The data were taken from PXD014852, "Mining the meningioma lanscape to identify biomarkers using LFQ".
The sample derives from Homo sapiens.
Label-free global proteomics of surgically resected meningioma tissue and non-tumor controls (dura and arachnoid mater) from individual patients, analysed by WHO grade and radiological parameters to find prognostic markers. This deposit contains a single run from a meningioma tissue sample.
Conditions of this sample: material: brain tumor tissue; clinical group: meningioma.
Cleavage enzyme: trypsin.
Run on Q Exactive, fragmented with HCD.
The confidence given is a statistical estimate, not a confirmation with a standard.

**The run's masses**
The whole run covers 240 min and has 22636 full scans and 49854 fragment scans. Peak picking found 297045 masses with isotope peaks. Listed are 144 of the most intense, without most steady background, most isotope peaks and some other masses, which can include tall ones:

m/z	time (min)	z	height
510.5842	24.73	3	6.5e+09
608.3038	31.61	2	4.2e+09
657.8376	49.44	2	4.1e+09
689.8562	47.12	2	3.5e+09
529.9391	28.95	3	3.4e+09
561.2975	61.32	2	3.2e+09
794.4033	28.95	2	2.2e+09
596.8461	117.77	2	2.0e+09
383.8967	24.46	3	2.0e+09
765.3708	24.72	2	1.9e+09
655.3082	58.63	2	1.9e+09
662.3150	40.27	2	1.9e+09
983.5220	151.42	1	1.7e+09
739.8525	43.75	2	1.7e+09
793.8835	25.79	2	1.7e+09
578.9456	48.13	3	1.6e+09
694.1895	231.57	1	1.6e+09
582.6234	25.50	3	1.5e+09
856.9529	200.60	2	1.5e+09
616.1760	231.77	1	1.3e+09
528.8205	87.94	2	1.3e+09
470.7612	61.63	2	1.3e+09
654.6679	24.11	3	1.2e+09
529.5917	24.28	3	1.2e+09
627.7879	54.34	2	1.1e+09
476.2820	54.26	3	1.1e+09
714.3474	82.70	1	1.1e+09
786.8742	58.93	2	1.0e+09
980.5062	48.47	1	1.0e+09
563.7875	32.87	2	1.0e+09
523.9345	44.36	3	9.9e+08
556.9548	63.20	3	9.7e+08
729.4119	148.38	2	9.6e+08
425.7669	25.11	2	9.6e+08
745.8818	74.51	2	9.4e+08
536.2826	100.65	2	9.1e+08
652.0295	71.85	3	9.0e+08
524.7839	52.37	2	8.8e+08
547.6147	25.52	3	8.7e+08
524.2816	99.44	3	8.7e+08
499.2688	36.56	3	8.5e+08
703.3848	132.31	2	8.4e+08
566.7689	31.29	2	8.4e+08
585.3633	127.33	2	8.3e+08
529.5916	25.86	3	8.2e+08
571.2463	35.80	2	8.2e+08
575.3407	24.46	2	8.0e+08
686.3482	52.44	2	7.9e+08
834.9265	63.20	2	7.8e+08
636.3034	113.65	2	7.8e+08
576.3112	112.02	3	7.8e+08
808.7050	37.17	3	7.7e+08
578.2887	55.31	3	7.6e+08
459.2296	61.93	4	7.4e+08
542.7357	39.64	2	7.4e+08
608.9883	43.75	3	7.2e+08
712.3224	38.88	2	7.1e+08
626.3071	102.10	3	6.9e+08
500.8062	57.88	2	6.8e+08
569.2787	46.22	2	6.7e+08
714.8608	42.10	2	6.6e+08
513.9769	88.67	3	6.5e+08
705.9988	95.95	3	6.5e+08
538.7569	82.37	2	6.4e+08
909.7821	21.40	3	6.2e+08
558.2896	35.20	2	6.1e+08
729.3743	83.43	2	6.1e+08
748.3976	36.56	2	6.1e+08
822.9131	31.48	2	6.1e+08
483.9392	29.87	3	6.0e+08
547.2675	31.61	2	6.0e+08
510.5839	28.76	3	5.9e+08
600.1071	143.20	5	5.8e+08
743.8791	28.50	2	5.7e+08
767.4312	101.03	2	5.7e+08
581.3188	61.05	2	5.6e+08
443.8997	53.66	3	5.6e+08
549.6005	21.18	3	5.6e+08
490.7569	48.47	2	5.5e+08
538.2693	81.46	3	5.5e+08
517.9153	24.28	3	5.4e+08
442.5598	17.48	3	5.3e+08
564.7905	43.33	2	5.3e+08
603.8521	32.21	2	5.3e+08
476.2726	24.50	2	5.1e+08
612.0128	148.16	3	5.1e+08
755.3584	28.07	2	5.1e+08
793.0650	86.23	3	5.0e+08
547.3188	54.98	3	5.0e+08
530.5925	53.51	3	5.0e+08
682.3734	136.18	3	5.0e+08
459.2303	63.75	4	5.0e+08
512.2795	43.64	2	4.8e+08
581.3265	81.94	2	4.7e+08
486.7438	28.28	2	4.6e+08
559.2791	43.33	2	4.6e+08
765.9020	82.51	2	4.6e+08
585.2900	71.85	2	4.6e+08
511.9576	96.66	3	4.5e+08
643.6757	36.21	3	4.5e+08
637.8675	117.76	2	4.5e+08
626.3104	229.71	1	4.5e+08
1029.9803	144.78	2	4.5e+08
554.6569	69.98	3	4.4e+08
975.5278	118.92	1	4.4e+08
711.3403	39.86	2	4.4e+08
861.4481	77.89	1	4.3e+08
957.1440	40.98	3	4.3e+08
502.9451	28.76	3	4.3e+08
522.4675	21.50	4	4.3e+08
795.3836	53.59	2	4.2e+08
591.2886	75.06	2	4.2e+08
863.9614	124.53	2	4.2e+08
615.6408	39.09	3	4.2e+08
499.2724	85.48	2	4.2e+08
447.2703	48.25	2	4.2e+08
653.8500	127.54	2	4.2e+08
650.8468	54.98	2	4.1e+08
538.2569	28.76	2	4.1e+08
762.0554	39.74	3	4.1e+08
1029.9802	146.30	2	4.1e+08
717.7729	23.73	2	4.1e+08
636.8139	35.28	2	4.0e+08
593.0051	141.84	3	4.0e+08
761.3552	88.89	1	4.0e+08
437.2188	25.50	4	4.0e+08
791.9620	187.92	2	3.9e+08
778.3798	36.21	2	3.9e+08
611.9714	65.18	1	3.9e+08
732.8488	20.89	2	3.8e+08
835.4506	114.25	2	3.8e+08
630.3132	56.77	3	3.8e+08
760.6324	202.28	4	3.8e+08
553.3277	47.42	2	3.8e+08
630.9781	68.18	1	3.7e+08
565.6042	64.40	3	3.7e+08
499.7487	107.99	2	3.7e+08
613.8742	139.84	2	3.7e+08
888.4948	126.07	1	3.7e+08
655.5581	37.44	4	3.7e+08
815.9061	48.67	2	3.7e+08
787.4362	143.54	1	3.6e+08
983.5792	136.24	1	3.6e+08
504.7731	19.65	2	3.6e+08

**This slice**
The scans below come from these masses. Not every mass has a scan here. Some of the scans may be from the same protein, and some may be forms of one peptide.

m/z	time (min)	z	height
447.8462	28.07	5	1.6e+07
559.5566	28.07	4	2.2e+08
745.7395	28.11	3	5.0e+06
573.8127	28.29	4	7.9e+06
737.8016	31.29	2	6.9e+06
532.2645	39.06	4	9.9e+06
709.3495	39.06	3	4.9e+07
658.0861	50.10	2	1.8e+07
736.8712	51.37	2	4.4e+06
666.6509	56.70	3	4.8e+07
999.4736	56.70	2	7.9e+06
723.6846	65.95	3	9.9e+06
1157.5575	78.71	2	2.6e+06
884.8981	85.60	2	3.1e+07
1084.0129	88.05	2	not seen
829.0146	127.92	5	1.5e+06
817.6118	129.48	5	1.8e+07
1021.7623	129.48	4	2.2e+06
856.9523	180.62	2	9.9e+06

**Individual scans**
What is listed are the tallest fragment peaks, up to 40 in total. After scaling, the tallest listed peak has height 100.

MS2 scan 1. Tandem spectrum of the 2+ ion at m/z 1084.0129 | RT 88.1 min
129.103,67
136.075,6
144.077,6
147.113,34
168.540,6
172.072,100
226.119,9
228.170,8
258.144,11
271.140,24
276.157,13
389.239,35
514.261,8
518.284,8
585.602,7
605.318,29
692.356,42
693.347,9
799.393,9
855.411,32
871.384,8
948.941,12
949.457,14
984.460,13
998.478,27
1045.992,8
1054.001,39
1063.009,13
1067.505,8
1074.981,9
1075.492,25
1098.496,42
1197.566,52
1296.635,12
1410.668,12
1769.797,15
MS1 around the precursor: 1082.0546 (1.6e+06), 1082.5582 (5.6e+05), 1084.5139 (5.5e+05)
Ions assigned:
- y1-H2O, 129.103
- Imm-Y, 136.075
- a1, 144.077
- y1, 147.113
- b1, 172.072
- internal VK, 228.170
- y2-H2O, 258.144
- b2, 271.140
- y2, 276.157
- y3, 389.239
- b4, 514.261
- y4, 518.284
- y5, 605.318
- y6, 692.356
- y7, 855.411
- b7, 871.384
- y16++, 948.941
- y8, 984.460
- y17++, 998.478
- precursor-NH3++, 1075.492
- y9, 1098.496
- y10, 1197.566
- y11, 1296.635
- y12, 1410.668
Proposed peptide: (carb)-QVKDNENVVNEYSSELEK (0.90)
Source protein: Fibrinogen beta chain (FGB, P02675)

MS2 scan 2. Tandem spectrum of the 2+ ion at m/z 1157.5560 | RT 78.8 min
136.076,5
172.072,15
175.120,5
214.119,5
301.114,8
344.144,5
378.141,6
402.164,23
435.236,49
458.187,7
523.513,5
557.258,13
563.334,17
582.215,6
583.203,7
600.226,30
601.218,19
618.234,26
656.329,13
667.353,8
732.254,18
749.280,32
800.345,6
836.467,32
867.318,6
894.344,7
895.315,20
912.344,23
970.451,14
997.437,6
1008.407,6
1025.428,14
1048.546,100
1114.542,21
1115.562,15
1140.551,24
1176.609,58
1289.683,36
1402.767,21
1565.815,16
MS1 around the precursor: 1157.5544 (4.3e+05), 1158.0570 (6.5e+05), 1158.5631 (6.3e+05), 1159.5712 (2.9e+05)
Ions assigned:
- Imm-Y, 136.076
- b2, 172.072
- y1, 175.120
- b3, 301.114
- b4, 402.164
- y3, 435.236
- y4, 563.334
- b6-H2O, 600.226
- b6, 618.234
- b7, 749.280
- y7, 836.467
- b8-H2O, 894.344
- b8, 912.344
- a9, 997.437
- b9, 1025.428
- y9, 1048.546
- y10, 1176.609
- y11, 1289.683
- y12, 1402.767
Proposed peptide: (cam)-GGETSEMYLIQPDSSVKPYR (0.60)
Source protein: Fibrinogen beta chain (FGB, P02675), if the peptide is right

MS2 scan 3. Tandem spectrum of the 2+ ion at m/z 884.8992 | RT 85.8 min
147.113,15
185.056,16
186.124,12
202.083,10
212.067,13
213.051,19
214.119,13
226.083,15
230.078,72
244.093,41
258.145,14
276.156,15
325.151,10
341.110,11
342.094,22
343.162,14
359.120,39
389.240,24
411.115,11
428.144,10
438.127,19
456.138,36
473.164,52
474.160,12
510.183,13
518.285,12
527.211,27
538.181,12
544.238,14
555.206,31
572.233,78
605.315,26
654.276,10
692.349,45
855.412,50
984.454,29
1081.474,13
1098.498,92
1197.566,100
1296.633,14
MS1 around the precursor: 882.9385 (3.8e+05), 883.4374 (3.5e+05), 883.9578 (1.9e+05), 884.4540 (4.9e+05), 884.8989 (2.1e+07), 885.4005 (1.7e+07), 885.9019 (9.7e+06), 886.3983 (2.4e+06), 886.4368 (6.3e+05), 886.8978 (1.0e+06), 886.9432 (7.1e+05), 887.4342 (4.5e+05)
Against scan 1, this peptide measures about 398.23 Da lighter. Recurring here: that scan's y4, y5, y6, y7, y8, y9, y10 and y11. Shifted by that mass: that scan's b7 to 473.164 (b4 here).
Ions assigned:
- y1, 147.113
- internal NV-CO, 186.124
- a2, 202.083
- b2-H2O, 212.067
- b2-NH3, 213.051
- internal NV, 214.119
- internal NE-H2O, 226.083
- b2, 230.078
- internal NE, 244.093
- y2-H2O, 258.145
- y2, 276.156
- internal ENV-H2O, 325.151
- b3-H2O, 341.110
- b3-NH3, 342.094
- internal ENV, 343.162
- b3, 359.120
- y3, 389.240
- b4-NH3, 456.138
- b4, 473.164
- y4, 518.285
- a5, 544.238
- b5-NH3, 555.206
- b5, 572.233
- y5, 605.315
- b6-NH3, 654.276
- y6, 692.349
- y7, 855.412
- y8, 984.454
- y9-NH3, 1081.474
- y9, 1098.498
- y10, 1197.566
- y11, 1296.633
Proposed peptide: DNENVVNEYSSELEK (0.99)
Source protein: Fibrinogen beta chain (FGB, P02675)

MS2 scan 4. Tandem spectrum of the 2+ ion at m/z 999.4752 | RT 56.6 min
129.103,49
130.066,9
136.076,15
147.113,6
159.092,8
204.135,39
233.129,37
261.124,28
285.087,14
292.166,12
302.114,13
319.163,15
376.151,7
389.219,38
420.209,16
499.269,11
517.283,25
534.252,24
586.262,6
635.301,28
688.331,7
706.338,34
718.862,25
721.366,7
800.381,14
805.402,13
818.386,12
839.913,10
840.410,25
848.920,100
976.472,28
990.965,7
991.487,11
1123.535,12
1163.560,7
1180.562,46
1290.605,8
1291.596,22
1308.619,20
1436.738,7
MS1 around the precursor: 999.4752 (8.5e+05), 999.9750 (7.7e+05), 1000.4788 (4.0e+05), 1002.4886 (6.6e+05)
Ions assigned:
- y1-H2O, 129.103
- Imm-Y, 136.076
- y1, 147.113
- Imm-W, 159.092
- y2, 204.135
- internal PY-CO, 233.129
- internal PY, 261.124
- internal YK, 292.166
- b2, 302.114
- y3, 319.163
- internal DPY, 376.151
- internal PYK, 389.219
- y4, 420.209
- y5, 534.252
- y6, 635.301
- y7-H2O, 688.331
- y7, 706.338
- y14++, 718.862
- internal PYKQGF, 721.366
- y8, 805.402
- b6, 818.386
- y16-H2O++, 839.913
- y16++, 848.920
- y10, 976.472
- precursor-NH3++, 990.965
- y11, 1123.535
- y12, 1180.562
- y13-H2O, 1290.605
- y13-NH3, 1291.596
- y13, 1308.619
Proposed peptide: WDPYKQGFGNVATNTDGK (0.99)
Source protein: Fibrinogen beta chain (FGB, P02675)

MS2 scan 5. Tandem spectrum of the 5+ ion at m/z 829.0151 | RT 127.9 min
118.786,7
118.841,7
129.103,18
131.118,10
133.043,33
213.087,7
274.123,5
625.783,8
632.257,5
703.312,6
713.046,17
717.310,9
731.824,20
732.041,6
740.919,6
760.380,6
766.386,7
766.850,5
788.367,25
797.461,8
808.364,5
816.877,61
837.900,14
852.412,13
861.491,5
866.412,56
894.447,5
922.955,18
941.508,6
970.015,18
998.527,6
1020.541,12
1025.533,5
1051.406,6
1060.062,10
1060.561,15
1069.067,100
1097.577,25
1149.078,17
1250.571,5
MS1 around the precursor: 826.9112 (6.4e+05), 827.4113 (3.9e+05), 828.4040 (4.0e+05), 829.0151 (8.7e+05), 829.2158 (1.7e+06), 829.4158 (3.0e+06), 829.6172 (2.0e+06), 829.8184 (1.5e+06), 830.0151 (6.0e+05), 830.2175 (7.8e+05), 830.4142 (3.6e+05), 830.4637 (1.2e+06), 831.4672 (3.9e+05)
Ions assigned:
- Imm-C(cam), 133.043
- internal PD, 213.087
- internal C(cam)L, 274.123
- b12++, 625.783
- y18+++, 713.046
- b14++, 731.824
- y12++, 740.919
- y19+++, 766.386
- b15++, 788.367
- y13++, 797.461
- b16-NH3++, 808.364
- b16++, 816.877
- b9-H2O, 852.412
- y14++, 861.491
- b17++, 866.412
- b18++, 922.955
- y15++, 941.508
- y16++, 970.015
- y17++, 1020.541
- y18-H2O++, 1060.062
- y18-NH3++, 1060.561
- y18++, 1069.067
- y19++, 1149.078
- b12, 1250.571
Proposed peptide: KAPDAGGC(cam)LH(cam)ADPDLGVLC(cam)PTGC(cam)QLQEALLQQERPIR (0.25)
Source protein: Fibrinogen beta chain (FGB, P02675), if the peptide is right

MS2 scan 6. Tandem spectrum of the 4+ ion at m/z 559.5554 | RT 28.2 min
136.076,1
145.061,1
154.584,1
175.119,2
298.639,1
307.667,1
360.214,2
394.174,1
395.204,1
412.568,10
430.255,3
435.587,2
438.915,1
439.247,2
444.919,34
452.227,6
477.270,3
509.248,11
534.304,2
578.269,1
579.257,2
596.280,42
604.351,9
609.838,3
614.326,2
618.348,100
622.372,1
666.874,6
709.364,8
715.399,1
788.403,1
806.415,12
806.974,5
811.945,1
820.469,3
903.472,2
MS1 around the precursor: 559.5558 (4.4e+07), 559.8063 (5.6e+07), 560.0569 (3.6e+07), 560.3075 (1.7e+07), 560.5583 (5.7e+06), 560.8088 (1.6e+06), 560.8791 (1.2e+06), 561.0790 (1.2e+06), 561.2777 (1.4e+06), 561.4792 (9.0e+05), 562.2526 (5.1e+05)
Ions assigned:
- Imm-Y, 136.076
- internal SG, 145.061
- y1, 175.119
- b5++, 307.667
- y3, 395.204
- b11+++, 412.568
- b12+++, 444.919
- y4, 452.227
- b13+++, 477.270
- y5, 509.248
- b9++, 534.304
- y6-H2O, 578.269
- y6-NH3, 579.257
- y6, 596.280
- b11-NH3++, 609.838
- b5, 614.326
- b11++, 618.348
- internal PSLRPA, 622.372
- b12++, 666.874
- y7, 709.364
- b13++, 715.399
- y8-H2O, 788.403
- y8, 806.415
- b15++, 820.469
- y9, 903.472
Proposed peptide: KREEAPSLRPAPPPISGGGYR (0.99)
Source protein: Fibrinogen beta chain (FGB, P02675)

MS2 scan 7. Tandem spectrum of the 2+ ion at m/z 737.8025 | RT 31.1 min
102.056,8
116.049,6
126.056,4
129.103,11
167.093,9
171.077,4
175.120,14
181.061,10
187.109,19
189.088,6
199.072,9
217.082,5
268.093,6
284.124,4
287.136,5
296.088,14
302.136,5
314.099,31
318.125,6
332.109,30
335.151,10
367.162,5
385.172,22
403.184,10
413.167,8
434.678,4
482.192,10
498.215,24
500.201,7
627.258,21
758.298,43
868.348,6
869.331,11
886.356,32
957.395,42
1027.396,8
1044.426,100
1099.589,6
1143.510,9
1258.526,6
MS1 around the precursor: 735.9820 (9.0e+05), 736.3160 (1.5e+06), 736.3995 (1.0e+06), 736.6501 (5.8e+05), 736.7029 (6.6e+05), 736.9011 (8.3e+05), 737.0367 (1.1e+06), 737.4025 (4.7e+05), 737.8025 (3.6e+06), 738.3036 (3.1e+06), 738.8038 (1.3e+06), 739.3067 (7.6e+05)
Ions assigned:
- a1, 102.056
- y1, 175.120
- internal VS, 187.109
- a2, 189.088
- b2-H2O, 199.072
- b2, 217.082
- internal SDV-H2O, 284.124
- internal SAQ, 287.136
- internal SDV, 302.136
- b3-H2O, 314.099
- y2-NH3, 318.125
- b3, 332.109
- y2, 335.151
- b4-H2O, 413.167
- y6-H2O++, 434.678
- y3, 498.215
- b5-H2O, 500.201
- y4, 627.258
- y5, 758.298
- y6-H2O, 868.348
- y6-NH3, 869.331
- y6, 886.356
- y7, 957.395
- y8-NH3, 1027.396
- y8, 1044.426
- y10, 1258.526
Proposed peptide: ESDVSAQMEYC(cam)R (0.99)
Source protein: Fibrinogen beta chain (FGB, P02675)

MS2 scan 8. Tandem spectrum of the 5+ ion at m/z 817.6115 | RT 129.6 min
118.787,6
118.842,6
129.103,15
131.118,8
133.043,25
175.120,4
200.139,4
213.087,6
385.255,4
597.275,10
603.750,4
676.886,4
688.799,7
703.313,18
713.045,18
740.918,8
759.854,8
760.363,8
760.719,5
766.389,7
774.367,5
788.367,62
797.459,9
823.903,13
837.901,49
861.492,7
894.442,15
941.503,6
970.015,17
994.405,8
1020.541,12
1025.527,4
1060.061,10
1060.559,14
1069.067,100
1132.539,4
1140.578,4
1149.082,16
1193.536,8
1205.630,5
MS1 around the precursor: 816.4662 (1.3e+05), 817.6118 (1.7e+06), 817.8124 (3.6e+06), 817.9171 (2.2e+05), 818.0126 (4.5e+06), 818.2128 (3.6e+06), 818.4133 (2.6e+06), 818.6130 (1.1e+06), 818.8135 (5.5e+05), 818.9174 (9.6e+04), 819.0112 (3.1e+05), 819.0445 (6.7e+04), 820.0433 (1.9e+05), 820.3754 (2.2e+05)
Ions assigned:
- Imm-C(cam), 133.043
- y1, 175.120
- b2, 200.139
- internal PD, 213.087
- y3, 385.255
- b12++, 597.275
- y11++, 676.886
- b14++, 703.313
- y18+++, 713.045
- y12++, 740.918
- b15++, 759.854
- b15++ iso1, 760.363
- y19+++, 766.389
- b16++, 788.367
- y13++, 797.459
- b17++, 837.901
- y14++, 861.492
- b18++, 894.442
- y15++, 941.503
- y16++, 970.015
- y17++, 1020.541
- y18-H2O++, 1060.061
- y18-NH3++, 1060.559
- y18++, 1069.067
- y19-NH3++, 1140.578
- y19++, 1149.082
- b12, 1193.536
- y20++, 1205.630
Proposed peptide: KAPDAGGC(cam)LHADPDLGVLC(cam)PTGC(cam)QLQEALLQQERPIR (0.90)
Source protein: Fibrinogen beta chain (FGB, P02675)

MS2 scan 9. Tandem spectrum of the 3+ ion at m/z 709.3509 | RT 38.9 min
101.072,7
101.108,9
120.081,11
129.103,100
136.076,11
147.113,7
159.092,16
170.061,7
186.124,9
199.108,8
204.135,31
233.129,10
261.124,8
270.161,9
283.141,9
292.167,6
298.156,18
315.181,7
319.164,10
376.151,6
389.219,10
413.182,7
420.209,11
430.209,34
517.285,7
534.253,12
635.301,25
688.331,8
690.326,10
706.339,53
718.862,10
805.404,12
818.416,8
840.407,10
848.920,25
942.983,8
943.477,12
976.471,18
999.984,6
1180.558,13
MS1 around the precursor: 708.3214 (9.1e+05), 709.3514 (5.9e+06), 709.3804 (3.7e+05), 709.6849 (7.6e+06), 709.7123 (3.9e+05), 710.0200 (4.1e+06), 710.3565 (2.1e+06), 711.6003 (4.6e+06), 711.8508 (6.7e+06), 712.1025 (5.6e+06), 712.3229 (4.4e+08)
Relative to scan 4, the neutral mass is about 128.10 Da heavier. Recurring here: that scan's y5, y6, y7, y8, y10, y12, y14++ and y16++. Moved by the same mass: scan 4's b2 to 430.209 (b3 here).
Ions assigned:
- Imm-Q, 101.072
- a1, 101.108
- Imm-F, 120.081
- y1-H2O, 129.103
- Imm-Y, 136.076
- y1, 147.113
- Imm-W, 159.092
- y2-H2O, 186.124
- y2, 204.135
- internal PY-CO, 233.129
- internal PY, 261.124
- internal YK, 292.167
- b2-NH3, 298.156
- b2, 315.181
- y3, 319.164
- internal DPY, 376.151
- internal PYK, 389.219
- b3-NH3, 413.182
- y4, 420.209
- b3, 430.209
- y5, 534.253
- y6, 635.301
- y7-H2O, 688.331
- b5, 690.326
- y7, 706.339
- y14++, 718.862
- y8, 805.404
- b6, 818.416
- y16-NH3++, 840.407
- y16++, 848.920
- y10, 976.471
- y12, 1180.558
Proposed peptide: KWDPYKQGFGNVATNTDGK (0.99)
Source protein: Fibrinogen beta chain (FGB, P02675)

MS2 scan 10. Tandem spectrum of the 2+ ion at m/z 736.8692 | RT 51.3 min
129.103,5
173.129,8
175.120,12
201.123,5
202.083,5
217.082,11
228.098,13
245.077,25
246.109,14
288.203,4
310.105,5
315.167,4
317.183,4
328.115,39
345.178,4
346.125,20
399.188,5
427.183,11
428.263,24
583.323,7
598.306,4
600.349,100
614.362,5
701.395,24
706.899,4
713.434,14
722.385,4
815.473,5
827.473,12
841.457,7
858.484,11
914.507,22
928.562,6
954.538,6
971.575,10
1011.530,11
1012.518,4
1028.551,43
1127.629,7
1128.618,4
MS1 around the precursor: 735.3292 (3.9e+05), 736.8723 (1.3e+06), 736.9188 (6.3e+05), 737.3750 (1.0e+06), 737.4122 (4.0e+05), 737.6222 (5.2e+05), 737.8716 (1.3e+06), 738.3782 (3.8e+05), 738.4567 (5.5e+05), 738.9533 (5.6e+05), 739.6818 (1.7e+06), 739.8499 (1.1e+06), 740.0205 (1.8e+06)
Ions assigned:
- internal TV-CO, 173.129
- y1, 175.120
- internal TV, 201.123
- internal NS, 202.083
- a2, 217.082
- b2, 245.077
- y2, 288.203
- internal TVN, 315.167
- b3-H2O, 328.115
- b3, 346.125
- b4-H2O, 427.183
- y5-NH3, 583.323
- y5, 600.349
- y6, 713.434
- y7, 827.473
- y8, 914.507
- y9-NH3, 1011.530
- y9, 1028.551
- y10, 1127.629
Proposed peptide: DETVNSNIPTNLR (0.99)
Source protein: Fibrinogen beta chain (FGB, P02675)

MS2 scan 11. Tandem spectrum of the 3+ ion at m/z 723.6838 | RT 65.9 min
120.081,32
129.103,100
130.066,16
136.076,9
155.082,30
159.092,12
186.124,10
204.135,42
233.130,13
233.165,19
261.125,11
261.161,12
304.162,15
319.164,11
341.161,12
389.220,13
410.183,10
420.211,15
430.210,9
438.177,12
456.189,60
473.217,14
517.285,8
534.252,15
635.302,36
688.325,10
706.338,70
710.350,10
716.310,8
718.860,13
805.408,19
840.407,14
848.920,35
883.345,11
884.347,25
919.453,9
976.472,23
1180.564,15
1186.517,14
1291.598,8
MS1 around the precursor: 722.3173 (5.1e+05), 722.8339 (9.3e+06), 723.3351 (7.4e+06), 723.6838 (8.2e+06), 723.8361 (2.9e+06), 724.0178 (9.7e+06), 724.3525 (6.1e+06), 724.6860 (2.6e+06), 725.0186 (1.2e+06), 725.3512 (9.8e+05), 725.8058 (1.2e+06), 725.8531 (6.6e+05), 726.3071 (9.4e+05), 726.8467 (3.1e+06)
Compared with scan 9, this peptide measures about 43.00 Da heavier. The peaks in common include that scan's y5, y6, y7, y8, y10, y12, y14++ and y16++. Moved by the same mass: scan 9's b3 to 473.217.
Ions assigned:
- Imm-F, 120.081
- y1-H2O, 129.103
- Imm-Y, 136.076
- Imm-W, 159.092
- y2-H2O, 186.124
- y2, 204.135
- internal PY-CO, 233.130
- internal PY, 261.125
- y3, 319.164
- b2-NH3, 341.161
- internal PYK, 389.220
- y4, 420.211
- b3-NH3, 456.189
- b3, 473.217
- y5, 534.252
- y6, 635.302
- y7-H2O, 688.325
- y7, 706.338
- y14-NH3++, 710.350
- b5-NH3, 716.310
- y14++, 718.860
- y8, 805.408
- y16-NH3++, 840.407
- y16++, 848.920
- y9, 919.453
- y10, 976.472
- y12, 1180.564
- y13-NH3, 1291.598
Proposed peptide: (carb)-KWDPYKQGFGNVATNTDGK (0.80)
Source protein: Fibrinogen beta chain (FGB, P02675), if the peptide is right

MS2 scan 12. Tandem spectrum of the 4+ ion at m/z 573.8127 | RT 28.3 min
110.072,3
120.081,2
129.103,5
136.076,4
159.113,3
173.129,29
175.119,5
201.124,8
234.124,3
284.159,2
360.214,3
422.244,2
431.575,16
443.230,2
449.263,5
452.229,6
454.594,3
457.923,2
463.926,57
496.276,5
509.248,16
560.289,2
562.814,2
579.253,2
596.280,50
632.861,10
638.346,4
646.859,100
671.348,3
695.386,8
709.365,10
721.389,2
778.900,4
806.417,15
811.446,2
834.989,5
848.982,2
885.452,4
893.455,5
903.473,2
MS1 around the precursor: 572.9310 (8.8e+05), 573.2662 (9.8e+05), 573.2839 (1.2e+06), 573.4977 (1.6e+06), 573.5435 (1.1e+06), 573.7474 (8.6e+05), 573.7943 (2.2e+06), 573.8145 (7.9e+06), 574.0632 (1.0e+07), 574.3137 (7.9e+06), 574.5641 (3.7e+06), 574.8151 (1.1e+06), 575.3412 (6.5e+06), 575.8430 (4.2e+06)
Ions assigned:
- Imm-Y, 136.076
- internal SL-CO, 173.129
- y1, 175.119
- internal SL, 201.124
- b11+++, 431.575
- y9-H2O++, 443.230
- y4, 452.229
- b12+++, 463.926
- b13+++, 496.276
- y5, 509.248
- b9++, 562.814
- y6-NH3, 579.253
- y6, 596.280
- b11-NH3++, 638.346
- b11++, 646.859
- b5, 671.348
- b12++, 695.386
- y7, 709.365
- y8, 806.417
- y16++, 811.446
- b15++, 848.982
- y9-H2O, 885.452
- y9, 903.473
Proposed peptide: KRE(cam)EAPSLRPAPPPISGGGYR (0.30); alternatively KREE(cam)APSLRPAPPPISGGGYR (0.30); alternatively (cam)-KREEAPSLRPAPPPISGGGYR (0.10)
Localization is not certain.
Source protein: Fibrinogen beta chain (FGB, P02675), if the peptide is right

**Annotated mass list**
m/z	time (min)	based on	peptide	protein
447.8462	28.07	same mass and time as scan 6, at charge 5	KREEAPSLRPAPPPISGGGYR	FGB
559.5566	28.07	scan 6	KREEAPSLRPAPPPISGGGYR	FGB
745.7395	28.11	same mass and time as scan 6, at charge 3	KREEAPSLRPAPPPISGGGYR	FGB
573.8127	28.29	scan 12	KRE(cam)EAPSLRPAPPPISGGGYR (only a guess)	FGB, if the peptide is right
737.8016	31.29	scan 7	ESDVSAQMEYC(cam)R	FGB
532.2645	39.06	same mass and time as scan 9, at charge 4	KWDPYKQGFGNVATNTDGK	FGB
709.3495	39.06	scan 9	KWDPYKQGFGNVATNTDGK	FGB
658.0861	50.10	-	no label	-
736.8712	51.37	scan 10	DETVNSNIPTNLR	FGB
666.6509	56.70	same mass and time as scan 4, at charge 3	WDPYKQGFGNVATNTDGK	FGB
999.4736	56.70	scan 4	WDPYKQGFGNVATNTDGK	FGB
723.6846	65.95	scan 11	(carb)-KWDPYKQGFGNVATNTDGK (uncertain)	FGB, if the peptide is right
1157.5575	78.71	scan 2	(cam)-GGETSEMYLIQPDSSVKPYR (uncertain)	FGB, if the peptide is right
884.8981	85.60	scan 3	DNENVVNEYSSELEK	FGB
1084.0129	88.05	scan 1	(carb)-QVKDNENVVNEYSSELEK	FGB
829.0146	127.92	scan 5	KAPDAGGC(cam)LH(cam)ADPDLGVLC(cam)PTGC(cam)QLQEALLQQERPIR (only a guess)	FGB, if the peptide is right
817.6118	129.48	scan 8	KAPDAGGC(cam)LHADPDLGVLC(cam)PTGC(cam)QLQEALLQQERPIR	FGB
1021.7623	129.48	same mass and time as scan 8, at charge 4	KAPDAGGC(cam)LHADPDLGVLC(cam)PTGC(cam)QLQEALLQQERPIR	FGB
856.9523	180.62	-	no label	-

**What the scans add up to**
- Scans 1, 3, 4, 6, 7, 8, 9 and 10: 8 peptides of Fibrinogen beta chain (FGB, P02675). These scans cover residues 52-72, 88-124, 161-178, 184-196, 213-224 and 295-313 of its 491 residues. Scans 2, 5, 11 and 12 may belong here too.